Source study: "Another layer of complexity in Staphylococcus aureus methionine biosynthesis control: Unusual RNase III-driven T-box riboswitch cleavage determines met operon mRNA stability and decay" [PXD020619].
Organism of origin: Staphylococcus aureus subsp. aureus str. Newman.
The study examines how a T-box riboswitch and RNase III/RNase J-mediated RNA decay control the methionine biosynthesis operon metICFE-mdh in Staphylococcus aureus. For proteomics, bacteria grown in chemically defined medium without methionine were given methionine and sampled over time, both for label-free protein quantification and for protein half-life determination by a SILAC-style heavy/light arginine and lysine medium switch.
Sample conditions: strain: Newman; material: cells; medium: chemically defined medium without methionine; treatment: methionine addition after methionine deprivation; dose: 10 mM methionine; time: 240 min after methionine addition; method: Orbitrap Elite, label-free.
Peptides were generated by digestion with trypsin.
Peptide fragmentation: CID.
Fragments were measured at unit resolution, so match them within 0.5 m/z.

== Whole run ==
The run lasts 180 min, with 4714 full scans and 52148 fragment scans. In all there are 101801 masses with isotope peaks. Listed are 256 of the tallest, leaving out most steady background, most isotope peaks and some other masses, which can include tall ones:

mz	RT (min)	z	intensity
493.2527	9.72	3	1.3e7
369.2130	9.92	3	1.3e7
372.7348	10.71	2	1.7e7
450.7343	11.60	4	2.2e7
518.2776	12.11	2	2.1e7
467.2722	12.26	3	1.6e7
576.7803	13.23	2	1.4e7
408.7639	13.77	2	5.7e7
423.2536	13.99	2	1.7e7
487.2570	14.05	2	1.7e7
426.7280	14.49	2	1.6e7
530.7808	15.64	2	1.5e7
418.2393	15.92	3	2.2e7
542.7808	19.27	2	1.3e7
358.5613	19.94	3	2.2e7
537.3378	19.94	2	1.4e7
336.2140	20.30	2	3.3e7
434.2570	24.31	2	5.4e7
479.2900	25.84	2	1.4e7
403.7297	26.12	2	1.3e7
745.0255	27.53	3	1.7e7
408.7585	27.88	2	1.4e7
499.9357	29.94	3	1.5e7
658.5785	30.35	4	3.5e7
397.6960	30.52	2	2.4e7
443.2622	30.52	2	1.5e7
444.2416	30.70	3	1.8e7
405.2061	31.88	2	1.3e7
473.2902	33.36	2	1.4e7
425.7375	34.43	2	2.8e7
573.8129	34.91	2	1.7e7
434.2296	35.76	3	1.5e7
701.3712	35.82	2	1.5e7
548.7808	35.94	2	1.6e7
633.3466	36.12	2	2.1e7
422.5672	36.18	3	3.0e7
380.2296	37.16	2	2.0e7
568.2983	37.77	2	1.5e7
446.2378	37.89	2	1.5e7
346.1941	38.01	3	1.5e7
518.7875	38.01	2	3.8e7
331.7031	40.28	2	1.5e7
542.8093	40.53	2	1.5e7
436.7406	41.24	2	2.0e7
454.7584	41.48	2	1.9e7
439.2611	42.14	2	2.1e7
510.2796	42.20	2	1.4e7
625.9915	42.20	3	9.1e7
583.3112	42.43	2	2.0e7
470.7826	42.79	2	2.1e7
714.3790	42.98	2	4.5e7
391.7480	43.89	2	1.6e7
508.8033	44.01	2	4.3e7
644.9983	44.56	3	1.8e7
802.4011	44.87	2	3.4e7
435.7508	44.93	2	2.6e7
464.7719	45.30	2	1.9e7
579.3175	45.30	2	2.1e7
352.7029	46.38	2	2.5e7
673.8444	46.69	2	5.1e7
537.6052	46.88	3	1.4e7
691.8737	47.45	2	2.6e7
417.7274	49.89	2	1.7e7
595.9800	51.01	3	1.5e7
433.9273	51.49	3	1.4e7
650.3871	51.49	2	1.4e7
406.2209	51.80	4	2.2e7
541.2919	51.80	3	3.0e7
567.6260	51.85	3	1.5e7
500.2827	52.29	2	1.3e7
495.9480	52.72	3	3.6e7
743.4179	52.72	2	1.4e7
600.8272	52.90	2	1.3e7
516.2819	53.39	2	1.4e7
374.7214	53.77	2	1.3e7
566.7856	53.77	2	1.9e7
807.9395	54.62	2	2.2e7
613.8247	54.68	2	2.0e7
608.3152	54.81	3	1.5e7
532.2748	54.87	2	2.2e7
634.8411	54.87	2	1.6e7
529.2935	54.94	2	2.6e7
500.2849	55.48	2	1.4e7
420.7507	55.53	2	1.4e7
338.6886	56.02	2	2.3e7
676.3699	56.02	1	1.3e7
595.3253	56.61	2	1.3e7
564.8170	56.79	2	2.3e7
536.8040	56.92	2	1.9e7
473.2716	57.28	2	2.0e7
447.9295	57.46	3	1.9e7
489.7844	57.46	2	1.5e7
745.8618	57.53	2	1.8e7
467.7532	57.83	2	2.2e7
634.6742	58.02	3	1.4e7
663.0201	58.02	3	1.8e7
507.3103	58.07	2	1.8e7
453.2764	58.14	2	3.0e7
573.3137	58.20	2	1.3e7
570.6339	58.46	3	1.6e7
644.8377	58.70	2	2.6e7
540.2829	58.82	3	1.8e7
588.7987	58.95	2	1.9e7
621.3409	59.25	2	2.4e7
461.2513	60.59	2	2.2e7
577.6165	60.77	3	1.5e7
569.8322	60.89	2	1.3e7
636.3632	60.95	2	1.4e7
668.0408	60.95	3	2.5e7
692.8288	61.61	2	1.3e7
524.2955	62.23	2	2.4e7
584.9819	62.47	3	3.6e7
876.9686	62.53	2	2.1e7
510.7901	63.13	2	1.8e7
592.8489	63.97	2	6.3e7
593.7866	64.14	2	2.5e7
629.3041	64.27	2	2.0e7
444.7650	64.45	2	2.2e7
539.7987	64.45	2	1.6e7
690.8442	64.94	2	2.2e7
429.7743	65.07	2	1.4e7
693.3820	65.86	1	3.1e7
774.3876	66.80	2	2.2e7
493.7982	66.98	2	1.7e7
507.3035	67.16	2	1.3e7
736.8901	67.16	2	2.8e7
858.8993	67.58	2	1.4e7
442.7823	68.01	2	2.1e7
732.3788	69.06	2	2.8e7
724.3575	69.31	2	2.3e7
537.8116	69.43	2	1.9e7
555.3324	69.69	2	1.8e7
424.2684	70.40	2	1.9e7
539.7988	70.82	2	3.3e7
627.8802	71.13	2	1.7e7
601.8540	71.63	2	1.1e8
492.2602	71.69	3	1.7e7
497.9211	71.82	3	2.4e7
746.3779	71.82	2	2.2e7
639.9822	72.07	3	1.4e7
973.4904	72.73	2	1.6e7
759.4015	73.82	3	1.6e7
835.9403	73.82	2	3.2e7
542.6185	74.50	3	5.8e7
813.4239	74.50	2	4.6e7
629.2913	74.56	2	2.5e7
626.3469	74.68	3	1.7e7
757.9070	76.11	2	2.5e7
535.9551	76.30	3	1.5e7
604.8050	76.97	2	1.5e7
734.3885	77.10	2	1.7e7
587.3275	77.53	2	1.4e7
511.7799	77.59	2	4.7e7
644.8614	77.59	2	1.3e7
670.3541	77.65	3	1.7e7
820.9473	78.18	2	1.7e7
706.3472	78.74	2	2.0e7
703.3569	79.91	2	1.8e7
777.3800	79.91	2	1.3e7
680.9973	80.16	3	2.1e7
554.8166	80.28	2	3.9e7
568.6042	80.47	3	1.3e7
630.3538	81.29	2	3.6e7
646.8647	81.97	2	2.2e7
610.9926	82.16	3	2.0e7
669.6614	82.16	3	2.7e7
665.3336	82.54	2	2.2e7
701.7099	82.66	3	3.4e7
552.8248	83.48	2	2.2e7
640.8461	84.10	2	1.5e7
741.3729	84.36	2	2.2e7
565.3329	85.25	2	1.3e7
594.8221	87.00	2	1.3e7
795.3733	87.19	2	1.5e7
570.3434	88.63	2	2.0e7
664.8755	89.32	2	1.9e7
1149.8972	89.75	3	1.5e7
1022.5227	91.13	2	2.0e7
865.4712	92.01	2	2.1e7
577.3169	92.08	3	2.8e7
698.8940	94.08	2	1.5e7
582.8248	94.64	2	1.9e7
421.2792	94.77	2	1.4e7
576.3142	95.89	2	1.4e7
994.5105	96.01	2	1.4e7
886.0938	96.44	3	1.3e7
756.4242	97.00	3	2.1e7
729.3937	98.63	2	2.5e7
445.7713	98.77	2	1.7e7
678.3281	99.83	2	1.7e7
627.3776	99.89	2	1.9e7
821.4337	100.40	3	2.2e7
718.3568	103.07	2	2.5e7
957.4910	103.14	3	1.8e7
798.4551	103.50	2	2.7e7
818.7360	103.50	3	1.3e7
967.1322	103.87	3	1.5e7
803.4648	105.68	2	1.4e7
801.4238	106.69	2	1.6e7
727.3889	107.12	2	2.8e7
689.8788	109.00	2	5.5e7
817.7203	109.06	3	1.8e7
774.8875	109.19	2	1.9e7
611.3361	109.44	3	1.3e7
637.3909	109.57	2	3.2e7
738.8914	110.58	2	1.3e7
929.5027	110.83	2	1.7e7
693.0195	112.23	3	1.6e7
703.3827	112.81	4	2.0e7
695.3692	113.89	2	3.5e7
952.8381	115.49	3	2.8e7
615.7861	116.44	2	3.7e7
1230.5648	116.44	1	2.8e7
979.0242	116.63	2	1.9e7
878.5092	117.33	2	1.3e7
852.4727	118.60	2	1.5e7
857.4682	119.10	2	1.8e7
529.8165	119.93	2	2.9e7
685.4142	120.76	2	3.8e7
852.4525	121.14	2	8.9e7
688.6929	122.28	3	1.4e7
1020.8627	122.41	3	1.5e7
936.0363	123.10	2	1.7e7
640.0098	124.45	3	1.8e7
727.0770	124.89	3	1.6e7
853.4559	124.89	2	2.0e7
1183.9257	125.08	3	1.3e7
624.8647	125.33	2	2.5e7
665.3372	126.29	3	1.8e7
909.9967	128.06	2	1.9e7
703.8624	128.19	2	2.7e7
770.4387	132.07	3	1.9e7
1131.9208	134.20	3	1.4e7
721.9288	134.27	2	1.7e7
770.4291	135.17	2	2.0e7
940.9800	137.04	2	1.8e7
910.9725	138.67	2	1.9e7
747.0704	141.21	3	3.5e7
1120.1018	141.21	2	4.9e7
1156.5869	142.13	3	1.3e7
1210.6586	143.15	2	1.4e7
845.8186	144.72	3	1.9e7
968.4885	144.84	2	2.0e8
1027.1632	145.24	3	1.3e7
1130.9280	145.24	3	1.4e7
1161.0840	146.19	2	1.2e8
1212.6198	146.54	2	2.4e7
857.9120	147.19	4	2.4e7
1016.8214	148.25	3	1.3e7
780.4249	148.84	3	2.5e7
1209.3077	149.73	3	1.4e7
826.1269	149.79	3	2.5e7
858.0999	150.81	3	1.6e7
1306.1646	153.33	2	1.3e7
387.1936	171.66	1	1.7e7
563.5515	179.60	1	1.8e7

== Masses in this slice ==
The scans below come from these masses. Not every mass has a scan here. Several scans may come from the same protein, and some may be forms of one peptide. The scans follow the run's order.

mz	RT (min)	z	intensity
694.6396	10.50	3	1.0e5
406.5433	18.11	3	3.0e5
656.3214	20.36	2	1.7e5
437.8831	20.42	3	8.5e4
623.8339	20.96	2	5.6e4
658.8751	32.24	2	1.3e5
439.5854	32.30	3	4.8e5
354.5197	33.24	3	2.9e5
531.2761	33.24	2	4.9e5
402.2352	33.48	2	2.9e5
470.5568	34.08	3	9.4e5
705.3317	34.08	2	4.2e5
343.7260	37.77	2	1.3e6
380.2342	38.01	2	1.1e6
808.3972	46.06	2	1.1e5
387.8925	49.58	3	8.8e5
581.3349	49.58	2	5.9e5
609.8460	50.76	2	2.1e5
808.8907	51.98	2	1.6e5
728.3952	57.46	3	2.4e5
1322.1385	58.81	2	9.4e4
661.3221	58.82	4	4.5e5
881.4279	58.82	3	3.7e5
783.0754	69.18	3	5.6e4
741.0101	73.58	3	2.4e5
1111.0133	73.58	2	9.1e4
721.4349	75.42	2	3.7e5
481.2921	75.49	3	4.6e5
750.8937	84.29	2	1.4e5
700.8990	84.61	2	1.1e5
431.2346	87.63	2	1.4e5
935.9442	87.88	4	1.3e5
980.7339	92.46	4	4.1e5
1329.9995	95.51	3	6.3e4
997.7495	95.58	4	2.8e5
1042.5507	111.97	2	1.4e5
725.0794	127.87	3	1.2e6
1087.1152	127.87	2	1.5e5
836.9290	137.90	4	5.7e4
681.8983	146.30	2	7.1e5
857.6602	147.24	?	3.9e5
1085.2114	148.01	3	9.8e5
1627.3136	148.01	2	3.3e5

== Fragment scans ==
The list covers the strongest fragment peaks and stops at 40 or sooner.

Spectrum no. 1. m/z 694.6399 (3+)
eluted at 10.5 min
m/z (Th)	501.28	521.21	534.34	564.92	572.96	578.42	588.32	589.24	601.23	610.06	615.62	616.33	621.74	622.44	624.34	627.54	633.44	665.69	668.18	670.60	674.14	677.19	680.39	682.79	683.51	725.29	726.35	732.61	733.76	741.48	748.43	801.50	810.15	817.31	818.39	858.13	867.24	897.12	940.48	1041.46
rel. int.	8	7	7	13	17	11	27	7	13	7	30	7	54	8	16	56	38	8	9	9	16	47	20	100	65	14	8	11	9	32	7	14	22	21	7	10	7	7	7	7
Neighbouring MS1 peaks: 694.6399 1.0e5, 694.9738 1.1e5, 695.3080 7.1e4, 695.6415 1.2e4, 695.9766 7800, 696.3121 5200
Proposed peptides: {"SDFNHTDHSTTNHSQTPR": 0.99}
From: Serine protease HtrA-like (NWMN_1621, A0A0H3K902)
Peak annotations: 501.28 is y4; 564.92 is y10++; 578.42 is y15+++; 588.32 is y5; 589.24 is y5 isotope; 601.23 is b5; 622.44 is b11++; 624.34 is y11-H2O++; 627.54 is y16+++; 633.44 is y11++; 665.69 is y17+++; 725.29 is y6; 726.35 is y6 isotope; 741.48 is y13++; 810.15 is y14++; 817.31 is b7; 818.39 is b7 isotope; 867.24 is y15++

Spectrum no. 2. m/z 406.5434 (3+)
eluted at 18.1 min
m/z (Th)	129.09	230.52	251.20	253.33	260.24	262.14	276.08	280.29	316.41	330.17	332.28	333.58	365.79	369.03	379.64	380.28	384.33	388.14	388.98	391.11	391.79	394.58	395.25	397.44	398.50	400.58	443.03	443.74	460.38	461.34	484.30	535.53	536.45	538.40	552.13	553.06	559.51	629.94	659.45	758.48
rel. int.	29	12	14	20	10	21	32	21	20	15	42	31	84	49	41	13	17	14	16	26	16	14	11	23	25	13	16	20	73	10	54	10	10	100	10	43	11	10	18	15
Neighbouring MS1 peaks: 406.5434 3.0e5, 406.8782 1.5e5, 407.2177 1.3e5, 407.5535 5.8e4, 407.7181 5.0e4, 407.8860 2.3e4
Proposed peptides: {"GVHMAYVQGQK": 0.95}
From: Uncharacterized protein (NWMN_2250, A0A0H3KER0)
Peak annotations: 280.29 is y5++; 330.17 is b6++; 332.28 is y3; 379.64 is b7++; 397.44 is y7++; 443.74 is b8++; 460.38 is y4; 461.34 is y4 isotope; 559.51 is y5; 659.45 is b6; 758.48 is b7

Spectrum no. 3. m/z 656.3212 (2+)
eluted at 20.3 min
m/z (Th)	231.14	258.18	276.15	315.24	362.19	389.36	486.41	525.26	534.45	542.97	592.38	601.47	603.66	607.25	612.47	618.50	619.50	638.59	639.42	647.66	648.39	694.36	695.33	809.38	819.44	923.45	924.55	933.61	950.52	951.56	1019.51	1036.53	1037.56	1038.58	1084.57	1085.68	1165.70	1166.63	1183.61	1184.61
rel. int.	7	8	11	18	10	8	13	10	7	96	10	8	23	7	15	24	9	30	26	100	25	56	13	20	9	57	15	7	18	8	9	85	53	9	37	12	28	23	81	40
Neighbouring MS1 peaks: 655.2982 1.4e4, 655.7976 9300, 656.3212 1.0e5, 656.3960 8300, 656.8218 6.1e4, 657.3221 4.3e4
Proposed peptides: {"KFLNDSNMSQK": 0.99}
From: Phage cI-like repressor (NWMN_1921, A0A0H3KDZ7)
Peak annotations: 276.15 is b2; 362.19 is y3; 389.36 is b3; 486.41 is b4-NH3; 592.38 is y10++; 601.47 is b5-NH3; 607.25 is y5; 618.50 is b5; 619.50 is b5 isotope; 647.66 is precursor-H2O++; 694.36 is y6; 695.33 is y6 isotope; 809.38 is y7; 819.44 is b7; 923.45 is y8; 924.55 is y8 isotope; 933.61 is b8-NH3; 950.52 is b8; 951.56 is b8 isotope; 1019.51 is b9-H2O or y9-NH3; 1036.53 is y9; 1165.70 is b10; 1166.63 is b10 isotope; 1183.61 is y10; 1184.61 is y10 isotope

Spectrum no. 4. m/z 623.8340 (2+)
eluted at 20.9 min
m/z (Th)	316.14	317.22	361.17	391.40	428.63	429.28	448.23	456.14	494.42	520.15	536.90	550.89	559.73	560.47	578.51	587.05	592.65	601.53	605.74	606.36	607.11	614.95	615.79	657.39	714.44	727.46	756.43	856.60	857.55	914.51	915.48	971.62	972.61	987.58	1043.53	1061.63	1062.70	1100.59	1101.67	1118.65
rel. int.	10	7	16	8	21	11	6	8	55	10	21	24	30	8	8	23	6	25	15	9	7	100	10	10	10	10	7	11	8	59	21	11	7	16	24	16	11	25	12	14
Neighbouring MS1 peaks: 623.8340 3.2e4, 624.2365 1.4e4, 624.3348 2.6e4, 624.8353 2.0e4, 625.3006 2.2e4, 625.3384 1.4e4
Proposed peptides: {"(cam)-KFGTVHEMIK": 0.35, "K(cam)FGTVHEMIK": 0.15}
From: Serine protease HtrA-like (NWMN_1621, A0A0H3K902), if the peptide is right
Peak annotations for the first candidate: 316.14 is b2-NH3; 391.40 is y3; 494.42 is b8++; 550.89 is b9++; 614.95 is precursor-H2O++; 657.39 is y5; 727.46 is b6; 756.43 is y6; 856.60 is b7; 914.51 is y8; 915.48 is y8 isotope; 987.58 is b8; 1043.53 is y9-H2O; 1061.63 is y9; 1062.70 is y9 isotope; 1100.59 is b9; 1101.67 is b9 isotope

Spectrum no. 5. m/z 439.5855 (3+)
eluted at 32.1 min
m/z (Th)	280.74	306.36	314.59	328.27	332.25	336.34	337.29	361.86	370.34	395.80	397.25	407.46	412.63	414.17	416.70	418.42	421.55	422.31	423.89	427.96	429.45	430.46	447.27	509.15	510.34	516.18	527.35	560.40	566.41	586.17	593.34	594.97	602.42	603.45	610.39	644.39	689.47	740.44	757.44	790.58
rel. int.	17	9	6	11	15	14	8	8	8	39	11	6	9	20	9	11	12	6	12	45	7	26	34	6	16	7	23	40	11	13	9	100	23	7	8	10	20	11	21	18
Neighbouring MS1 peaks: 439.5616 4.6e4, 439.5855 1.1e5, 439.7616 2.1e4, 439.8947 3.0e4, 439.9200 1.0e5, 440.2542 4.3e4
Proposed peptides: {"KGDIITEIDGKK": 0.99}
From: Serine protease HtrA-like (NWMN_1621, A0A0H3K902)
Peak annotations: 280.74 is y5++; 314.59 is b6++; 332.25 is y3; 336.34 is y6-H2O++; 370.34 is b7-H2O++; 395.80 is y7++; 397.25 is b4-NH3 or y11+++; 414.17 is b4; 447.27 is y4; 510.34 is b5-NH3; 527.35 is b5; 560.40 is y5; 566.41 is y10++; 594.97 is y11++; 610.39 is b6-H2O; 689.47 is y6; 757.44 is b7; 790.58 is y7

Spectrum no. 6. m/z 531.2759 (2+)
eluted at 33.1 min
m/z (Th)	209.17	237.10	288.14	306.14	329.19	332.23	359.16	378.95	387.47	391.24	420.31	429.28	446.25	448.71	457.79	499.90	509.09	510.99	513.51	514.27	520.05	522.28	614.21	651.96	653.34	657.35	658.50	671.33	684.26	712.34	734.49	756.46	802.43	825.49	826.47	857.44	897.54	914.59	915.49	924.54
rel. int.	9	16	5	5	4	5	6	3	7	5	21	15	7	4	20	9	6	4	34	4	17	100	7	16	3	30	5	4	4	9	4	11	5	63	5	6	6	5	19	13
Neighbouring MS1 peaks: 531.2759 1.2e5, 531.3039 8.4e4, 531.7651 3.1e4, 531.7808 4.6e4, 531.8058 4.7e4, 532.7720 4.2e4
Proposed peptides: {"FGTVHEMIK": 0.99}
From: Serine protease HtrA-like (NWMN_1621, A0A0H3K902)
Peak annotations: 288.14 is b3-H2O; 306.14 is b3; 329.19 is y5++; 378.95 is y6++; 391.24 is y3; 420.31 is y7-H2O++; 429.28 is y7++; 457.79 is y8++; 522.28 is precursor-H2O++; 653.34 is b6-H2O; 657.35 is y5; 658.50 is y5 isotope; 671.33 is b6; 756.46 is y6; 802.43 is b7; 857.44 is y7; 914.59 is y8; 915.49 is b8

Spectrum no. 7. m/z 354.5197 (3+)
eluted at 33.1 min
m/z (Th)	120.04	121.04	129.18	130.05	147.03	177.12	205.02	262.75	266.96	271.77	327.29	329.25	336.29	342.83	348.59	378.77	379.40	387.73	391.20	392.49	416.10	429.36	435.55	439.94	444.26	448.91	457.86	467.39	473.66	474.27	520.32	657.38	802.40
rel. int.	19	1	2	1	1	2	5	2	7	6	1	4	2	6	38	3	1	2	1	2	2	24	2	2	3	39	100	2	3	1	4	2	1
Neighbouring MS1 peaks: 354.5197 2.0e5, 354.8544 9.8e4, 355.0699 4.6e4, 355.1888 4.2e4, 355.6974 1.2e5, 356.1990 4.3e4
The same neutral mass as scan 6, in a different charge state and at about the same time. Shared peaks include that scan's b7, y5, y5++, y6++, y7++ and y8++.
Proposed peptides: {"FGTVHEMIK": 0.99}
From: Serine protease HtrA-like (NWMN_1621, A0A0H3K902)
Peak annotations: 120.04 is immonium F; 205.02 is b2; 262.75 is b5-H2O++; 271.77 is b5++; 329.25 is y5++; 348.59 is precursor-H2O+++; 378.77 is y6++; 429.36 is y7++; 448.91 is y8-H2O++; 457.86 is y8++; 520.32 is y4; 657.38 is y5; 802.40 is b7

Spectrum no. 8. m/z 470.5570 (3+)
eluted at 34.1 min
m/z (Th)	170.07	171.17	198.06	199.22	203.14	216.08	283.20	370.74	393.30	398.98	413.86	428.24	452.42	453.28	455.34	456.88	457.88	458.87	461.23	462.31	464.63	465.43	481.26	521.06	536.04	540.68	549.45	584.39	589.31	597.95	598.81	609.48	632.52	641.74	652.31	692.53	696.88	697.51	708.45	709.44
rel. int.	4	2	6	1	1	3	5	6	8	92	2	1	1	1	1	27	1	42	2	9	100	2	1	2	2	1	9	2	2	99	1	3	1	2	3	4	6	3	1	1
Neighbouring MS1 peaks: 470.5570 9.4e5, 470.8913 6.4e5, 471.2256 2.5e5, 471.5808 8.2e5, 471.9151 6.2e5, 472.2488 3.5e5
Proposed peptides: {"QSPGQGDRDFFR": 0.99}
From: Serine protease HtrA-like (NWMN_1621, A0A0H3K902)
Peak annotations: 198.06 is b2-H2O; 216.08 is b2; 370.74 is y5++; 393.30 is y10-H2O+++ or y10-NH3+++; 398.98 is y10+++; 413.86 is b8++; 456.88 is y7++; 462.31 is b9-H2O++; 464.63 is precursor-H2O+++; 549.45 is y9++; 597.95 is y10++; 609.48 is b11-H2O++; 652.31 is b7-H2O

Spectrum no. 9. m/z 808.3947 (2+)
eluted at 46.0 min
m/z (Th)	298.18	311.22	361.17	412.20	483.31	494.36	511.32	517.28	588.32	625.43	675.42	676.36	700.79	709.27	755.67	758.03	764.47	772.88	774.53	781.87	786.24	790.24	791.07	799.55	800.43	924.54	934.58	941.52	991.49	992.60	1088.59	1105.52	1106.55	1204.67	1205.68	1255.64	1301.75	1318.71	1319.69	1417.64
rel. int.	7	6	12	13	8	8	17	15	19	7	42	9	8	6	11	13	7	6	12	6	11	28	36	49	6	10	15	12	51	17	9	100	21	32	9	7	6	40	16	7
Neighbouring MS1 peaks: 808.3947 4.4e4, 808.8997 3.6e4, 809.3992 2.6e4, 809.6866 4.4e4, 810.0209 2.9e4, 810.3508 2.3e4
Proposed peptides: {"TPVNVNGC(cam)VSAGVGER": 0.99}
From: Phage cI-like repressor (NWMN_1921, A0A0H3KDZ7)
Peak annotations: 298.18 is b3; 361.17 is y3; 412.20 is b4; 483.31 is a5; 494.36 is b5-NH3; 511.32 is b5; 517.28 is y5; 588.32 is y6; 625.43 is b6; 675.42 is y7; 676.36 is y7 isotope; 709.27 is y14++; 758.03 is y15++; 774.53 is y8; 799.55 is precursor-H2O++; 924.54 is b9-NH3; 934.58 is y9; 941.52 is b9; 991.49 is y10; 992.60 is y10 isotope; 1088.59 is y11-NH3; 1105.52 is y11; 1106.55 is y11 isotope; 1204.67 is y12; 1205.68 is y12 isotope; 1255.64 is b13; 1301.75 is y13-NH3; 1318.71 is y13; 1319.69 is y13 isotope; 1417.64 is y14

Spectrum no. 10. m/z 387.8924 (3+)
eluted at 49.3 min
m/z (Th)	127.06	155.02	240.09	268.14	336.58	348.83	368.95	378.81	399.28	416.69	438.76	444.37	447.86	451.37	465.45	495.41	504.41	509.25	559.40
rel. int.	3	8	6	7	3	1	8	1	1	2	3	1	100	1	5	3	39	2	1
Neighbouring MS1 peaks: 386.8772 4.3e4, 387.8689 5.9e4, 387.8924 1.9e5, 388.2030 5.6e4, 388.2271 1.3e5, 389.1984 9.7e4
Proposed peptides: {"GPIPTHDLALK": 0.99}
From: Phage cI-like repressor (NWMN_1921, A0A0H3KDZ7)
Peak annotations: 127.06 is a2; 155.02 is b2; 240.09 is a3; 268.14 is b3; 336.58 is y9+++; 368.95 is y10+++; 438.76 is y8-H2O++; 447.86 is y8++; 495.41 is y9-H2O++; 504.41 is y9++; 559.40 is y5

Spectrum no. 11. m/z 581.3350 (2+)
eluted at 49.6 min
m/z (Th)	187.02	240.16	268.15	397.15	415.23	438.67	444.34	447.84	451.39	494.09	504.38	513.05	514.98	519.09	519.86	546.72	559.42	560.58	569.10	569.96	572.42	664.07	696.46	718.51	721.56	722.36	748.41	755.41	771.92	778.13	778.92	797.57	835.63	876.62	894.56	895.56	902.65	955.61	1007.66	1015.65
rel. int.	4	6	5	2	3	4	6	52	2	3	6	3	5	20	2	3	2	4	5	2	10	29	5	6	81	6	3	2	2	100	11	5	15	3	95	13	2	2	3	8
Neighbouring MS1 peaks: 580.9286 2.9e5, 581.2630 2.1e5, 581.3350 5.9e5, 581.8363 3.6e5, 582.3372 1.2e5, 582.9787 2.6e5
Same neutral mass as scan 10, in a different charge state and at about the same time. Recurring here: that scan's b3, y5, y8++ and y9++.
Proposed peptides: {"GPIPTHDLALK": 0.99}
From: Phage cI-like repressor (NWMN_1921, A0A0H3KDZ7)
Peak annotations: 240.16 is a3; 268.15 is b3; 444.34 is y4; 447.84 is y8++; 504.38 is y9++; 559.42 is y5; 572.42 is precursor-H2O++; 696.46 is y6; 718.51 is b7; 797.57 is y7; 876.62 is y8-H2O; 894.56 is y8; 895.56 is y8 isotope; 902.65 is b9; 1007.66 is y9; 1015.65 is b10

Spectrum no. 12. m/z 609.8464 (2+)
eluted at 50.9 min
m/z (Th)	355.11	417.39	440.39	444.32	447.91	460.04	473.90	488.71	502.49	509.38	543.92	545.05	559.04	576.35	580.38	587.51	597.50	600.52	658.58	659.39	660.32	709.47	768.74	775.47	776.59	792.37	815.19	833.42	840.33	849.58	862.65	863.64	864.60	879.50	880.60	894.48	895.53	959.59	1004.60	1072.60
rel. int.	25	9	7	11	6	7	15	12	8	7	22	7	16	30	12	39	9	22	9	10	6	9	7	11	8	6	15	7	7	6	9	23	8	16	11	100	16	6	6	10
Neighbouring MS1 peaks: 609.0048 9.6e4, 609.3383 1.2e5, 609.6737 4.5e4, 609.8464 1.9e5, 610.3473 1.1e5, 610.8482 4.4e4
Relative to scan 11, the neutral mass is about 57.02 Da heavier. Recurring here: that scan's y4, y8 and y8++. Shifted by that mass: that scan's b7 to 775.47, b9 to 959.59, b10 to 1072.60.
Proposed peptides: {"(cam)-GPIPTHDLALK": 0.55}
From: Phage cI-like repressor (NWMN_1921, A0A0H3KDZ7), if the peptide is right
Peak annotations: 444.32 is y4; 447.91 is y8++; 660.32 is b6; 775.47 is b7; 894.48 is y8; 895.53 is y8 isotope; 959.59 is b9; 1072.60 is b10

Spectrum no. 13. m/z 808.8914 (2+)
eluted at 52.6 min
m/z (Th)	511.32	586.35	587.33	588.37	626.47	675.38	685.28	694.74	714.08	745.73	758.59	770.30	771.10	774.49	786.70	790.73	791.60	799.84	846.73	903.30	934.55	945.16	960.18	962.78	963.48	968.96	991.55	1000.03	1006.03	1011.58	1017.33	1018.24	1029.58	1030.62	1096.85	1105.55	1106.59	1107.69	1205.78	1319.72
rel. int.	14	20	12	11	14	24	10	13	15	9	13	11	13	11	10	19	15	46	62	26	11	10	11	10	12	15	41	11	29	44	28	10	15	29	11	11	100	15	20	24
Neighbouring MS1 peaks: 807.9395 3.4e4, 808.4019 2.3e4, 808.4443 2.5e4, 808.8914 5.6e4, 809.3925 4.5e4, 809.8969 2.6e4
Relative to scan 9, this peptide measures about 0.99 Da heavier. The peaks in common include scan 9's b5, y6, y7, y8, y9 and y10.
Proposed peptides: {"TPVNVN(deam)GC(cam)VSAGVGER": 0.99}
From: Phage cI-like repressor (NWMN_1921, A0A0H3KDZ7)
Peak annotations: 511.32 is b5; 588.37 is y6; 626.47 is b6; 675.38 is y7; 758.59 is y15++; 774.49 is y8; 799.84 is precursor-H2O++; 934.55 is y9; 991.55 is y10; 1011.58 is b10-H2O; 1029.58 is b10; 1106.59 is y11; 1107.69 is y11 isotope; 1205.78 is y12; 1319.72 is y13

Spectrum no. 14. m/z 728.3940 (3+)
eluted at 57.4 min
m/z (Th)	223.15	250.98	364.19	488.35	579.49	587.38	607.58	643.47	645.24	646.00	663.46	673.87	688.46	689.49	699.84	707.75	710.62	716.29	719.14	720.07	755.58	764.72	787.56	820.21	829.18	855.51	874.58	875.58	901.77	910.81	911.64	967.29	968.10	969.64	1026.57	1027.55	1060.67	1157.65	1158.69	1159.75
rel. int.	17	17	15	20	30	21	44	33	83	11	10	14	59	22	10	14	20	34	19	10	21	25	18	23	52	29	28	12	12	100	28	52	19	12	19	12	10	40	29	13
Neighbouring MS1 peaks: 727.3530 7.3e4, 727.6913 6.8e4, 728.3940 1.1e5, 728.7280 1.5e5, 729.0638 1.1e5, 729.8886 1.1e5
Proposed peptides: {"SYLYENKKPGESVTVTVIR": 0.99}
From: Serine protease HtrA-like (NWMN_1621, A0A0H3K902)
Peak annotations: 223.15 is a2; 364.19 is b3; 488.35 is y4; 579.49 is y11++; 587.38 is y5; 607.58 is y16+++; 643.47 is y12++; 645.24 is y17+++; 688.46 is y6; 689.49 is y6 isotope; 707.75 is y13++; 755.58 is y14-H2O++; 764.72 is y14++; 787.56 is y7; 820.21 is y15-H2O++; 829.18 is y15++; 874.58 is y8; 875.58 is y8 isotope; 910.81 is y16++; 967.29 is y17++; 1026.57 is b8; 1027.55 is b8 isotope; 1060.67 is y10; 1157.65 is y11; 1158.69 is y11 isotope

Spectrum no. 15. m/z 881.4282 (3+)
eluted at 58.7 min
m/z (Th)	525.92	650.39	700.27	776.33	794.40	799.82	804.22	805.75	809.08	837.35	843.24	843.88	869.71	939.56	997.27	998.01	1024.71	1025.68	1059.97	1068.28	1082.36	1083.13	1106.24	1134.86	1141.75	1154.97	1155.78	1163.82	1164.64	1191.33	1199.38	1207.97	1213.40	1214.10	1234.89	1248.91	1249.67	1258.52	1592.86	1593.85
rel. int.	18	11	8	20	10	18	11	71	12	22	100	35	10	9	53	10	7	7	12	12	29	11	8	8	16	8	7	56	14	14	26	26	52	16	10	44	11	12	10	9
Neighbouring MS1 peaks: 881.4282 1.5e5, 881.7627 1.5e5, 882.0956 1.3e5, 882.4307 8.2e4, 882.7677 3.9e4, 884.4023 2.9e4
Proposed peptides: {"DIPEEEREQLHTDREDGIYVAK": 0.99}
From: Serine protease HtrA-like (NWMN_1621, A0A0H3K902)
Peak annotations: 525.92 is y9++ or b13-H2O+++; 650.39 is y6; 776.33 is b19+++; 805.75 is y20+++; 809.08 is b20+++; 843.24 is y21+++; 939.56 is b15++; 997.27 is b16++; 1082.36 is b18++; 1163.82 is b19++; 1207.97 is y20++; 1213.40 is b20++; 1248.91 is b21++; 1592.86 is b13; 1593.85 is b13 isotope

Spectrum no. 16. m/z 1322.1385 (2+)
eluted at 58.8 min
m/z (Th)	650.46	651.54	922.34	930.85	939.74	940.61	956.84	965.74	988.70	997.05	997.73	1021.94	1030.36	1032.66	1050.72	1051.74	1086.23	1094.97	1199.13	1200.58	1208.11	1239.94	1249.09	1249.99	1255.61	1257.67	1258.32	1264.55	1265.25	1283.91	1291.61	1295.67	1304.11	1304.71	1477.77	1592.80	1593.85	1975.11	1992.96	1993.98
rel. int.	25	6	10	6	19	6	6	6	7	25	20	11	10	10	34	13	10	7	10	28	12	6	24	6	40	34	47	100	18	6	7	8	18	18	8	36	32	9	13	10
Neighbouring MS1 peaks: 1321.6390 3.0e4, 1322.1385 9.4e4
Proposed peptides: {"DIPEEEREQLHTDREDGIYVAK via the M+1 peak": 0.80, "DIPEEEREQ(deam)LHTDREDGIYVAK": 0.10}
From: Serine protease HtrA-like (NWMN_1621, A0A0H3K902)
Peak annotations for the first candidate: 650.46 is y6; 651.54 is y6 isotope; 939.74 is b15++; 956.84 is y16-H2O++; 965.74 is y16++; 997.05 is b16++; 1030.36 is y17++; 1032.66 is y9-H2O; 1050.72 is y9; 1051.74 is y9 isotope; 1094.97 is y18++; 1264.55 is y21++; 1477.77 is b12; 1592.80 is b13; 1593.85 is b13 isotope; 1975.11 is b16-H2O; 1992.96 is b16; 1993.98 is b16 isotope

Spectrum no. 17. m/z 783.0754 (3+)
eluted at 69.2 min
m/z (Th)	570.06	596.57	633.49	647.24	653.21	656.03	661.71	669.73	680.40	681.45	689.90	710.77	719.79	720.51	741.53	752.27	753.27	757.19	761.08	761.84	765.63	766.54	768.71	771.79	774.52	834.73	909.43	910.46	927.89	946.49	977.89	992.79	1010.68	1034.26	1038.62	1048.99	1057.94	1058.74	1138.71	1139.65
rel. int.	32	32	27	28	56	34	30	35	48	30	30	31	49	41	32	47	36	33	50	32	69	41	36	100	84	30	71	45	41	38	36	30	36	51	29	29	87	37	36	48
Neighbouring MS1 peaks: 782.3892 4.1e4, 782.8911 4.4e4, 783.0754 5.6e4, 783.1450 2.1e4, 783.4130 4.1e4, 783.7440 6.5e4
Proposed peptides: {"KPAILLSSSIQATQDNPYGESK": 0.90}
From: Capsular polysaccharide synthesis enzyme CapF (capF, A0A0H3KDF0)
Peak annotations: 570.06 is b11++; 647.24 is b13-H2O++ or b13-NH3++; 656.03 is b13++; 680.40 is y6; 834.73 is b16++; 909.43 is y8; 910.46 is y8 isotope; 1010.68 is b10; 1048.99 is b20-H2O++ or b20-NH3++; 1138.71 is b11

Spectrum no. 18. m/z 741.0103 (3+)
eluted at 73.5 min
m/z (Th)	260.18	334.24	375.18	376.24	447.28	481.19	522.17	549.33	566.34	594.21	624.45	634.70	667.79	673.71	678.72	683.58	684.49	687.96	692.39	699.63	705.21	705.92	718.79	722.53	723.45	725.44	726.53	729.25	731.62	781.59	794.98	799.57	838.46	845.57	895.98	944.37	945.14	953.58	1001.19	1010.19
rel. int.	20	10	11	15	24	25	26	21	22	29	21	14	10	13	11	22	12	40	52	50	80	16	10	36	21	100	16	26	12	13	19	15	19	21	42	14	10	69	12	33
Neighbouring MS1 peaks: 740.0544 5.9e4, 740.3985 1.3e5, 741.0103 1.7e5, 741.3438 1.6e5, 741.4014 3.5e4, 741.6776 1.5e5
Proposed peptides: {"SDIDTTYKDDNDITSIYNK": 0.90}
From: Phage cI-like repressor (NWMN_1921, A0A0H3KDZ7)
Peak annotations: 624.45 is y5; 634.70 is b11++; 692.39 is b12++; 725.44 is y6; 726.53 is y6 isotope; 794.98 is y13++; 799.57 is b14++; 838.46 is y7; 845.57 is y14++; 895.98 is y15++; 953.58 is y8; 1001.19 is y17-H2O++; 1010.19 is y17++

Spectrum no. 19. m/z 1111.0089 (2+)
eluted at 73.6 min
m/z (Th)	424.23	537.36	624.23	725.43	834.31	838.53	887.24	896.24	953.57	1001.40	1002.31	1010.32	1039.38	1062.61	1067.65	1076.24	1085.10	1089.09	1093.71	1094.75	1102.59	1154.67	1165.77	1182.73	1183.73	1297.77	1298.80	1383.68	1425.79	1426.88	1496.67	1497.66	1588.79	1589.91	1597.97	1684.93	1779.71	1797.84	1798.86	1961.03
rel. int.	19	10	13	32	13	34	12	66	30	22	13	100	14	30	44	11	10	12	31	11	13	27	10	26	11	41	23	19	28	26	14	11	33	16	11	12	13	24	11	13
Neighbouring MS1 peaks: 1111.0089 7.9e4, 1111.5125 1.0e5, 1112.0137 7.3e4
Same neutral mass as scan 18, in a different charge state and at about the same time. Shared peaks include that scan's y5, y6, y7, y8, y15++ and y17++.
Proposed peptides: {"SDIDTTYKDDNDITSIYNK": 0.99}
From: Phage cI-like repressor (NWMN_1921, A0A0H3KDZ7)
Peak annotations: 424.23 is y3; 537.36 is y4; 624.23 is y5; 725.43 is y6; 838.53 is y7; 896.24 is y15++; 953.57 is y8; 1010.32 is y17++; 1039.38 is b9; 1067.65 is y9; 1154.67 is b10; 1182.73 is y10; 1183.73 is y10 isotope; 1297.77 is y11; 1298.80 is y11 isotope; 1383.68 is b12; 1425.79 is y12; 1426.88 is y12 isotope; 1496.67 is b13; 1497.66 is b13 isotope; 1588.79 is y13; 1589.91 is y13 isotope; 1797.84 is b16; 1798.86 is b16 isotope; 1961.03 is b17

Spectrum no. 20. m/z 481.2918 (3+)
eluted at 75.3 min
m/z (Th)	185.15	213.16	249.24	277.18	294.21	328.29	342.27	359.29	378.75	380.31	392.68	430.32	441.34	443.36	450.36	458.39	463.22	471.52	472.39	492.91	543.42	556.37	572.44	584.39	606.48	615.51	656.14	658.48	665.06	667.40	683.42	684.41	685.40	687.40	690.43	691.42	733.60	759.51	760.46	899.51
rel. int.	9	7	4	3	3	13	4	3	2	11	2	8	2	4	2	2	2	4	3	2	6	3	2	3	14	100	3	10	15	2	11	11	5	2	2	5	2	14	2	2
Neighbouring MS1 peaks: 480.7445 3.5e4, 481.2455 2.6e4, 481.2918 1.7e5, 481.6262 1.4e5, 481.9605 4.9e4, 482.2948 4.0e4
Proposed peptides: {"LVGKDAVTDIAVLK": 0.99}
From: Serine protease HtrA-like (NWMN_1621, A0A0H3K902)
Peak annotations: 185.15 is a2; 213.16 is b2; 359.29 is y3; 380.31 is y7++ or b4-H2O; 392.68 is b8++; 430.32 is y4; 441.34 is b9-H2O++; 450.36 is b9++; 543.42 is y5; 556.37 is a6; 584.39 is b6; 606.48 is y12-H2O++; 615.51 is y12++; 658.48 is y6; 665.06 is y13++; 683.42 is b7; 759.51 is y7; 760.46 is y7 isotope; 899.51 is b9

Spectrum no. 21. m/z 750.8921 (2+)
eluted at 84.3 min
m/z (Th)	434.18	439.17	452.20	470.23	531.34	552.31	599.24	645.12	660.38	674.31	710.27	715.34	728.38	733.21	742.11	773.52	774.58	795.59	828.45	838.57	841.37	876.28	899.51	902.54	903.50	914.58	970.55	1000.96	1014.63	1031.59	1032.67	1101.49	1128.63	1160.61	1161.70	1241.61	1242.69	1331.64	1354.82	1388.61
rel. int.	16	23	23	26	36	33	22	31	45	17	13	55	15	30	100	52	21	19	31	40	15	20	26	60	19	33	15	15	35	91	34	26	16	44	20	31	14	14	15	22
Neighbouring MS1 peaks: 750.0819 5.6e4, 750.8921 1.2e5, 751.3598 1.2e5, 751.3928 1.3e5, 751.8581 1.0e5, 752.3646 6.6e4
Proposed peptides: {"(pyro)-QTKEEELESALLK": 0.99}
From: Capsular polysaccharide synthesis enzyme CapF (capF, A0A0H3KDF0)
Peak annotations: 452.20 is b4-H2O; 470.23 is b4; 531.34 is y5; 599.24 is b5; 645.12 is y11++; 660.38 is y6; 710.27 is b6-H2O; 728.38 is b6; 742.11 is precursor-H2O++; 773.52 is y7; 774.58 is y7 isotope; 841.37 is b7; 902.54 is y8; 903.50 is y8 isotope; 970.55 is b8; 1031.59 is y9; 1032.67 is y9 isotope; 1128.63 is b10; 1160.61 is y10; 1161.70 is y10 isotope; 1241.61 is b11; 1242.69 is b11 isotope; 1354.82 is b12

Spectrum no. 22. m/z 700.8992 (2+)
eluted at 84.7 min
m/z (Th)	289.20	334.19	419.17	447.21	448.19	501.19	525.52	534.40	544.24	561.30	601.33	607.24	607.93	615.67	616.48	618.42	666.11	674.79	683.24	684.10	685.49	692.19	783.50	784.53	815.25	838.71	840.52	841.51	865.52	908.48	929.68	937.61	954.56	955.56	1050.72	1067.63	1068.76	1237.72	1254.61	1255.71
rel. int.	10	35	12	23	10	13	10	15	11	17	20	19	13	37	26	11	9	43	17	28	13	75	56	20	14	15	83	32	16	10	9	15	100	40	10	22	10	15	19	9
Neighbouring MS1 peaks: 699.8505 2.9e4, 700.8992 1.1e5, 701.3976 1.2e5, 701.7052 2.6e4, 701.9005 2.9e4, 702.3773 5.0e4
Proposed peptides: {"GLYINGPANQLLK": 0.50, "GLYINGPANQLIK": 0.50}
From: Uncharacterized protein (NWMN_2250, A0A0H3KER0)
Peak annotations for the first candidate: 334.19 is b3; 447.21 is b4; 534.40 is y10++; 544.24 is b5-NH3; 561.30 is b5; 601.33 is b6-NH3; 615.67 is y11++; 618.42 is b6; 692.19 is precursor-H2O++; 783.50 is y7; 784.53 is y7 isotope; 840.52 is y8; 841.51 is y8 isotope; 937.61 is y9-NH3; 954.56 is y9; 955.56 is y9 isotope; 1067.63 is y10; 1068.76 is y10 isotope; 1237.72 is b12-NH3; 1254.61 is b12; 1255.71 is b12 isotope

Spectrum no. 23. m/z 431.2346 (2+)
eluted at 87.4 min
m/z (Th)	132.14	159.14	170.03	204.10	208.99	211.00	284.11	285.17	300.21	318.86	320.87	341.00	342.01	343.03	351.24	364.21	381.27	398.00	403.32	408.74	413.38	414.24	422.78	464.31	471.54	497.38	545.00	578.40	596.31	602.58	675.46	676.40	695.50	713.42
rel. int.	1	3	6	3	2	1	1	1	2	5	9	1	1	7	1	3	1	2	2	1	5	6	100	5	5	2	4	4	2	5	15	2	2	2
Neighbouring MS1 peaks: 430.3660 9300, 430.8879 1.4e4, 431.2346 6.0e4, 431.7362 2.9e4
Proposed peptides: {"WPNLFGK": 0.99}
From: Capsular polysaccharide synthesis enzyme CapF (capF, A0A0H3KDF0)
Peak annotations: 204.10 is y2; 351.24 is y3; 464.31 is y4; 578.40 is y5; 675.46 is y6; 676.40 is y6 isotope

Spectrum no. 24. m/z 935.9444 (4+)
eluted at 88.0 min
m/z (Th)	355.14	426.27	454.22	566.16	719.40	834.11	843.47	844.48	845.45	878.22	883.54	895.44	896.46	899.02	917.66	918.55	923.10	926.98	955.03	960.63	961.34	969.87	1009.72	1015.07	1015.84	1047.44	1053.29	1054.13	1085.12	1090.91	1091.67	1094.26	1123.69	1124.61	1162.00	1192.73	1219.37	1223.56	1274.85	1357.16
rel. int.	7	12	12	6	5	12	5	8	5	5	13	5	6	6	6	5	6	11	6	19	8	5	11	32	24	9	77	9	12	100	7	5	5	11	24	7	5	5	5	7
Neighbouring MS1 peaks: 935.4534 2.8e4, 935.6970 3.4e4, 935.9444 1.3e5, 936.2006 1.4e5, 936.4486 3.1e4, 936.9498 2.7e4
Proposed peptides: {"QENVLNYANEQLEEQNSKGDN(deam)VVDINSYKQEK": 0.30, "QENVLNYAN(deam)EQLEEQNSKGDNVVDINSYKQEK": 0.15, "QENVLNYANEQLEEQN(deam)SKGDNVVDINSYKQEK": 0.10, "QENVLN(deam)YANEQLEEQNSKGDNVVDINSYKQEK": 0.10}
From: Phage cI-like repressor (NWMN_1921, A0A0H3KDZ7), if the peptide is right
Peak annotations for the first candidate: 355.14 is b3-NH3; 454.22 is b4-NH3; 566.16 is b5-H2O; 719.40 is y12++; 843.47 is b7-H2O; 844.48 is b7-NH3; 845.45 is b7-NH3 isotope; 896.46 is y7; 969.87 is y17++; 1009.72 is y8; 1015.07 is y26+++; 1053.29 is y27+++; 1085.12 is y28-H2O+++; 1090.91 is y28+++; 1124.61 is y9; 1162.00 is y30+++; 1223.56 is y10; 1274.85 is y22-H2O++

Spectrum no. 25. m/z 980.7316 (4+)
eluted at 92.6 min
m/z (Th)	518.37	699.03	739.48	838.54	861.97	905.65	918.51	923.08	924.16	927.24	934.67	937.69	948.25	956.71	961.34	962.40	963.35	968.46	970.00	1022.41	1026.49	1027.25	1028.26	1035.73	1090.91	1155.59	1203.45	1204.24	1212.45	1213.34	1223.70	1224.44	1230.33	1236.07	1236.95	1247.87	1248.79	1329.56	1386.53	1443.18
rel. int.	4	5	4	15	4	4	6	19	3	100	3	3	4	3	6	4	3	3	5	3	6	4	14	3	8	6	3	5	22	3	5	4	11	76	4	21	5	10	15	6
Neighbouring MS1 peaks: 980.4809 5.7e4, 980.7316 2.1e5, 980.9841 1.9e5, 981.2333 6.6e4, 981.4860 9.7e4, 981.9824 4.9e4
Proposed peptides: {"LTPPRQENVLNYANEQ(deam)LEEQNSKGDNVVDINSYK": 0.45, "LTPPRQENVLNYAN(deam)EQLEEQNSKGDNVVDINSYK": 0.15, "LTPPRQENVLNYANEQLEEQN(deam)SKGDNVVDINSYK": 0.10, "LTPPRQENVLNYANEQLEEQNSKGDN(deam)VVDINSYK": 0.10}
From: Phage cI-like repressor (NWMN_1921, A0A0H3KDZ7)
Peak annotations for the first candidate: 518.37 is b9++; 739.48 is y6; 838.54 is y7; 905.65 is y16++; 918.51 is b8-H2O; 937.69 is y8; 970.00 is y17++; 1026.49 is y18++; 1028.26 is b27+++ or y27-NH3+++; 1035.73 is b9; 1155.59 is y20++; 1212.45 is y21++; 1223.70 is y11; 1236.07 is y32+++; 1247.87 is y22++; 1329.56 is y23++; 1386.53 is y24++; 1443.18 is y25++

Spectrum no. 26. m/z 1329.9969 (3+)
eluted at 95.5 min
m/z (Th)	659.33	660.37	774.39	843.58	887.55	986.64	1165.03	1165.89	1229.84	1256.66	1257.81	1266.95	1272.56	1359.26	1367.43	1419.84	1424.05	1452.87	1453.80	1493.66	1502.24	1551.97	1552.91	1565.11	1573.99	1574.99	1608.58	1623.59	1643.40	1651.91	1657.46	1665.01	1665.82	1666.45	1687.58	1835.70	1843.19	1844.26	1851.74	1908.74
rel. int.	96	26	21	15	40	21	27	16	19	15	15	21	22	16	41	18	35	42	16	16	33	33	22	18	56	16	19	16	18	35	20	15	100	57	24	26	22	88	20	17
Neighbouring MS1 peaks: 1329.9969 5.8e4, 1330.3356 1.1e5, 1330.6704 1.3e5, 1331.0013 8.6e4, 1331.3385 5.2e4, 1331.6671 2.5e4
Proposed peptides: {"SSKPSEAGVGSGVIYQINNNSAYIVTNNHVIDGANEIR": 0.90}
From: Serine protease HtrA-like (NWMN_1621, A0A0H3K902)
Peak annotations: 659.33 is y6; 660.37 is y6 isotope; 774.39 is y7; 843.58 is b9; 887.55 is y8; 986.64 is y9; 1165.03 is y21++; 1256.66 is b14; 1419.84 is b15; 1452.87 is y13; 1453.80 is y13 isotope; 1551.97 is y14; 1552.91 is y14 isotope; 1665.01 is y15; 1665.82 is b32++

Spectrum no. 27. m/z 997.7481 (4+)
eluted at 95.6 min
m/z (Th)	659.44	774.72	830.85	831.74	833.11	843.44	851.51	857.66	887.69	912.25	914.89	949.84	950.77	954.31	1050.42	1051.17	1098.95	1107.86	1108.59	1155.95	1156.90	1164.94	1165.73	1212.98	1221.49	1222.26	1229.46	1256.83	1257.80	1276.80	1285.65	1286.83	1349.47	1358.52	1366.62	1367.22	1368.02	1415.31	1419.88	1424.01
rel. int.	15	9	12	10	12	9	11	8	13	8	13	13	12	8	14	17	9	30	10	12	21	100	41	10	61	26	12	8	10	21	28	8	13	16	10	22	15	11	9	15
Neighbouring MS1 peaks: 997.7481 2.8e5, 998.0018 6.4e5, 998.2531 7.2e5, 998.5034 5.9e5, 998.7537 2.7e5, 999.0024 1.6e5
Same neutral mass as scan 26, in a different charge state and at about the same time. Recurring here: that scan's b9, b14, b15, y6 and y21++.
Proposed peptides: {"SSKPSEAGVGSGVIYQINNNSAYIVTNNHVIDGANEIR": 0.90}
From: Serine protease HtrA-like (NWMN_1621, A0A0H3K902)
Peak annotations: 659.44 is y6; 830.85 is b17++; 833.11 is y15++; 843.44 is b9; 1050.42 is y19++; 1107.86 is y20++; 1164.94 is y21++; 1221.49 is y22++; 1229.46 is y35+++; 1256.83 is b14; 1366.62 is y24++; 1419.88 is b15

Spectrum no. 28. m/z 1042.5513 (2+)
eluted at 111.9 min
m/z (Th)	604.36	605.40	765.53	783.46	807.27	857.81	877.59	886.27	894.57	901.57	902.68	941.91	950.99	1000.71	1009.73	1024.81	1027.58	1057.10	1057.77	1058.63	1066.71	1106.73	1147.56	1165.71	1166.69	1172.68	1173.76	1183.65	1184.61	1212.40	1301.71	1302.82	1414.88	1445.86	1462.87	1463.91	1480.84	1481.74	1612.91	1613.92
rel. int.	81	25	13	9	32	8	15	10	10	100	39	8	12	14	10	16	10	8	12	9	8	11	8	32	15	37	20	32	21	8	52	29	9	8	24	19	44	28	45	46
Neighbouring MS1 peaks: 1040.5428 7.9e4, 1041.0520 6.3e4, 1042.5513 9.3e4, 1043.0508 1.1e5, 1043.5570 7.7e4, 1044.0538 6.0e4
Proposed peptides: {"AIEGTPTIEN(deam)GVPTVPNVFK": 0.98}
From: Capsular polysaccharide synthesis enzyme CapF (capF, A0A0H3KDF0)
Peak annotations: 604.36 is y5; 605.40 is y5 isotope; 765.53 is b8-H2O; 783.46 is b8; 807.27 is y15++; 857.81 is y16++; 886.27 is y17++; 894.57 is b9-H2O; 901.57 is y8; 902.68 is y8 isotope; 1000.71 is y9; 1027.58 is b10; 1057.77 is y10; 1058.63 is y10 isotope; 1066.71 is b11-H2O; 1165.71 is b12-H2O; 1166.69 is b12-H2O isotope; 1172.68 is y11; 1173.76 is y11 isotope; 1183.65 is b12; 1184.61 is b12 isotope; 1301.71 is y12; 1302.82 is y12 isotope; 1414.88 is y13; 1462.87 is b15-H2O; 1463.91 is b15-H2O isotope; 1480.84 is b15; 1481.74 is b15 isotope; 1612.91 is y15; 1613.92 is y15 isotope

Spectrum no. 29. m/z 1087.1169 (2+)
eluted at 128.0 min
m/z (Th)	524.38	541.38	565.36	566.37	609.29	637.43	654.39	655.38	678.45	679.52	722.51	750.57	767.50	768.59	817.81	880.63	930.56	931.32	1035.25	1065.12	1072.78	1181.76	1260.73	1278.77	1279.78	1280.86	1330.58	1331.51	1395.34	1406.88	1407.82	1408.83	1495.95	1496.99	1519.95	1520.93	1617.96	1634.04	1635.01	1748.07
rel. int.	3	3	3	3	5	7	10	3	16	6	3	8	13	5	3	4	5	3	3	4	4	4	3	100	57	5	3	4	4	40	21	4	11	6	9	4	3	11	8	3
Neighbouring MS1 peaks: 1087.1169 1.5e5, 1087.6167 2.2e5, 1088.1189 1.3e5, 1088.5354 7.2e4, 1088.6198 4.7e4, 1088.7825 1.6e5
Proposed peptides: {"LAELINIKPSTLSDYLNLR": 0.90}
From: Phage cI-like repressor (NWMN_1921, A0A0H3KDZ7)
Peak annotations: 637.43 is b6-NH3; 654.39 is b6; 655.38 is b6 isotope; 678.45 is y5; 679.52 is y5 isotope; 750.57 is b7-NH3; 767.50 is b7; 768.59 is b7 isotope; 880.63 is y7; 930.56 is y16++; 1181.76 is y10; 1260.73 is y11-H2O; 1278.77 is y11; 1279.78 is y11 isotope; 1406.88 is y12; 1407.82 is y12 isotope; 1495.95 is b14; 1496.99 is b14 isotope; 1519.95 is y13; 1520.93 is y13 isotope; 1634.04 is y14; 1635.01 is y14 isotope

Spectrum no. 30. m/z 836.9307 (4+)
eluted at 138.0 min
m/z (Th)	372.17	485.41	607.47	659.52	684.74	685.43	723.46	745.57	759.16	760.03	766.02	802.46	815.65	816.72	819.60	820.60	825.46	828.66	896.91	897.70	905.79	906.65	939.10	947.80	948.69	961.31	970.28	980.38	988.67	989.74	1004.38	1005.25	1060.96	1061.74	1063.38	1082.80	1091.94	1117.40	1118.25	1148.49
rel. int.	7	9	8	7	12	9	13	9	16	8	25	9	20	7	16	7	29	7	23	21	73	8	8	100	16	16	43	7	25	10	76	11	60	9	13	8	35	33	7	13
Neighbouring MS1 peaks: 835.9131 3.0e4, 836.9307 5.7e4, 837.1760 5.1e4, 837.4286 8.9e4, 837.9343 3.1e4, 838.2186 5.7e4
Proposed peptides: unidentified

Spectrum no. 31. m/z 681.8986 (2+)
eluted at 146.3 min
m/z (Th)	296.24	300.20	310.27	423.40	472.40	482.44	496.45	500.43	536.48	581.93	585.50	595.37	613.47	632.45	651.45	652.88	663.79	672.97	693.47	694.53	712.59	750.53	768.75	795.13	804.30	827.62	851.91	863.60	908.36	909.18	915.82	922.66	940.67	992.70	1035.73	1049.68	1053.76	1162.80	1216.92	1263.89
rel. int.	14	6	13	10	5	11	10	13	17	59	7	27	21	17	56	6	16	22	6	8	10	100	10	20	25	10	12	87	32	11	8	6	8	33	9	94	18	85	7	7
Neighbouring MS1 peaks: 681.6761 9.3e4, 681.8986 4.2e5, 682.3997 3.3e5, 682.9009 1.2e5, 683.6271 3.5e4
Proposed peptides: {"VTLGEIVDLLYK": 0.99}
From: Capsular polysaccharide synthesis enzyme CapF (capF, A0A0H3KDF0)
Peak annotations: 296.24 is b3-H2O; 310.27 is y2; 423.40 is y3; 472.40 is a5; 482.44 is b5-H2O; 500.43 is b5; 536.48 is y4; 581.93 is y10++; 585.50 is a6; 595.37 is b6-H2O; 613.47 is b6; 632.45 is y11++; 651.45 is y5; 672.97 is precursor-H2O++; 694.53 is b7-H2O; 712.59 is b7; 750.53 is y6; 827.62 is b8; 863.60 is y7; 922.66 is b9-H2O; 940.67 is b9; 992.70 is y8; 1035.73 is b10-H2O; 1049.68 is y9; 1053.76 is b10; 1162.80 is y10; 1216.92 is b11; 1263.89 is y11

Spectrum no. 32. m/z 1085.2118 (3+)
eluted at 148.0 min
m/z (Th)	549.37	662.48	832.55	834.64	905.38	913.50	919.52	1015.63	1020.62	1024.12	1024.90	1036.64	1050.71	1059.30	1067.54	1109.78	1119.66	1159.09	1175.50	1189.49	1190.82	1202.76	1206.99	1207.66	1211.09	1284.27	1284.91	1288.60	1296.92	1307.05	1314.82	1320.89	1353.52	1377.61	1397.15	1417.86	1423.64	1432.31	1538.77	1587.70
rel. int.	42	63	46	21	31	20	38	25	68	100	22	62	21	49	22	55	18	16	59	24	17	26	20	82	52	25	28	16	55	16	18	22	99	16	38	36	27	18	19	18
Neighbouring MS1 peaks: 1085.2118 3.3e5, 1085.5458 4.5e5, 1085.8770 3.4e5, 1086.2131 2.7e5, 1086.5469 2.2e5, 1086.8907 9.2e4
Proposed peptides: {"VQTGDSVFAMGNPLGLQFANSVTSGIISASER": 0.99}
From: Serine protease HtrA-like (NWMN_1621, A0A0H3K902)
Peak annotations: 549.37 is y5; 662.48 is y6; 832.55 is y8; 919.52 is y9; 1020.62 is y10; 1024.12 is y20++; 1036.64 is b10; 1059.30 is b21-H2O++; 1109.78 is y22++; 1119.66 is y11; 1159.09 is b23-H2O++; 1175.50 is y23++; 1202.76 is b24-H2O++; 1207.66 is b12; 1211.09 is y24++; 1284.27 is y25++; 1296.92 is b26++; 1320.89 is y13; 1353.52 is b27++; 1377.61 is y27++; 1397.15 is b28++; 1417.86 is b14; 1432.31 is b29++; 1538.77 is y15

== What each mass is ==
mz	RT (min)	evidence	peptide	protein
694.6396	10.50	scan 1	SDFNHTDHSTTNHSQTPR	Serine protease HtrA-like (A0A0H3K902)
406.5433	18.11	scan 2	GVHMAYVQGQK	Uncharacterized protein (A0A0H3KER0)
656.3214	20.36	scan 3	KFLNDSNMSQK	Phage cI-like repressor (A0A0H3KDZ7)
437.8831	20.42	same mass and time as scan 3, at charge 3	KFLNDSNMSQK	Phage cI-like repressor (A0A0H3KDZ7)
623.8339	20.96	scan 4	(cam)-KFGTVHEMIK (only a guess)	Serine protease HtrA-like (A0A0H3K902), if the peptide is right
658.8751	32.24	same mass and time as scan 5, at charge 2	KGDIITEIDGKK	Serine protease HtrA-like (A0A0H3K902)
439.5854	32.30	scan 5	KGDIITEIDGKK	Serine protease HtrA-like (A0A0H3K902)
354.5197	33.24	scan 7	FGTVHEMIK	Serine protease HtrA-like (A0A0H3K902)
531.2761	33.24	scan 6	FGTVHEMIK	Serine protease HtrA-like (A0A0H3K902)
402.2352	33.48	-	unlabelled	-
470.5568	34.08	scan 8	QSPGQGDRDFFR	Serine protease HtrA-like (A0A0H3K902)
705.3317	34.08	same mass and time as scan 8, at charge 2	QSPGQGDRDFFR	Serine protease HtrA-like (A0A0H3K902)
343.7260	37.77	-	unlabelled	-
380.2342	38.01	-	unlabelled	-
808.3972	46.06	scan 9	TPVNVNGC(cam)VSAGVGER	Phage cI-like repressor (A0A0H3KDZ7)
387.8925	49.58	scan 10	GPIPTHDLALK	Phage cI-like repressor (A0A0H3KDZ7)
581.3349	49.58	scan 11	GPIPTHDLALK	Phage cI-like repressor (A0A0H3KDZ7)
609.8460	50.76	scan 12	(cam)-GPIPTHDLALK (uncertain)	Phage cI-like repressor (A0A0H3KDZ7), if the peptide is right
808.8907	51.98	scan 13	TPVNVN(deam)GC(cam)VSAGVGER	Phage cI-like repressor (A0A0H3KDZ7)
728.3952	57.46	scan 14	SYLYENKKPGESVTVTVIR	Serine protease HtrA-like (A0A0H3K902)
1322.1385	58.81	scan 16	DIPEEEREQLHTDREDGIYVAK via the M+1 peak (uncertain)	Serine protease HtrA-like (A0A0H3K902)
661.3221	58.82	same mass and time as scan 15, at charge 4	DIPEEEREQLHTDREDGIYVAK	Serine protease HtrA-like (A0A0H3K902)
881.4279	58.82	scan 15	DIPEEEREQLHTDREDGIYVAK	Serine protease HtrA-like (A0A0H3K902)
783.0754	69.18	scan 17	KPAILLSSSIQATQDNPYGESK	capF
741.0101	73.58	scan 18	SDIDTTYKDDNDITSIYNK	Phage cI-like repressor (A0A0H3KDZ7)
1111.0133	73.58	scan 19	SDIDTTYKDDNDITSIYNK	Phage cI-like repressor (A0A0H3KDZ7)
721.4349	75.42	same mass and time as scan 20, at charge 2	LVGKDAVTDIAVLK	Serine protease HtrA-like (A0A0H3K902)
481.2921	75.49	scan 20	LVGKDAVTDIAVLK	Serine protease HtrA-like (A0A0H3K902)
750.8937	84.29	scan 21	(pyro)-QTKEEELESALLK	capF
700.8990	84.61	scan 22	GLYINGPANQLLK (I or L uncertain)	Uncharacterized protein (A0A0H3KER0)
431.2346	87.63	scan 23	WPNLFGK	capF
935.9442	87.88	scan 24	QENVLNYANEQLEEQNSKGDN(deam)VVDINSYKQEK (only a guess)	Phage cI-like repressor (A0A0H3KDZ7), if the peptide is right
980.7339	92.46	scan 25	LTPPRQENVLNYANEQ(deam)LEEQNSKGDNVVDINSYK (site uncertain)	Phage cI-like repressor (A0A0H3KDZ7)
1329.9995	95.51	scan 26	SSKPSEAGVGSGVIYQINNNSAYIVTNNHVIDGANEIR	Serine protease HtrA-like (A0A0H3K902)
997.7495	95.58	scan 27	SSKPSEAGVGSGVIYQINNNSAYIVTNNHVIDGANEIR	Serine protease HtrA-like (A0A0H3K902)
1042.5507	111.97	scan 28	AIEGTPTIEN(deam)GVPTVPNVFK	capF
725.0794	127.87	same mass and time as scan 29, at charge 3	LAELINIKPSTLSDYLNLR	Phage cI-like repressor (A0A0H3KDZ7)
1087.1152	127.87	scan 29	LAELINIKPSTLSDYLNLR	Phage cI-like repressor (A0A0H3KDZ7)
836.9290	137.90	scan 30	unlabelled	-
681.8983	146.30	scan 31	VTLGEIVDLLYK	capF
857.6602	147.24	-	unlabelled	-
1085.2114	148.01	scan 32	VQTGDSVFAMGNPLGLQFANSVTSGIISASER	Serine protease HtrA-like (A0A0H3K902)
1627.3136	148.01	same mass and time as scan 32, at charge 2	VQTGDSVFAMGNPLGLQFANSVTSGIISASER	Serine protease HtrA-like (A0A0H3K902)

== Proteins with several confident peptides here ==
- Scans 1, 5, 6, 7, 8, 14, 15, 16, 20, 26, 27 and 32: 9 peptides of Serine protease HtrA-like (NWMN_1621, A0A0H3K902). These scans cover residues 2-19, 82-90, 116-153, 166-179, 197-228, 318-339, 348-359, 368-386 and 413-424 of its 424 residues. Scan 4 may belong here too.
- Scans 2 and 22: 2 peptides of Uncharacterized protein (NWMN_2250, A0A0H3KER0). These scans cover residues 32-44 and 46-56 of its 139 residues.
- Scans 3, 9, 10, 11, 13, 18, 19, 25 and 29: 6 peptides of Phage cI-like repressor (NWMN_1921, A0A0H3KDZ7). These scans cover residues 15-25, 27-45, 65-117, 121-136 and 149-159 of its 237 residues. Scans 12 and 24 may belong here too.
- Scans 17, 21, 23, 28 and 31: 5 peptides of Capsular polysaccharide synthesis enzyme CapF (capF, A0A0H3KDF0). These scans cover residues 34-46, 86-107, 130-136 and 183-214 of its 369 residues.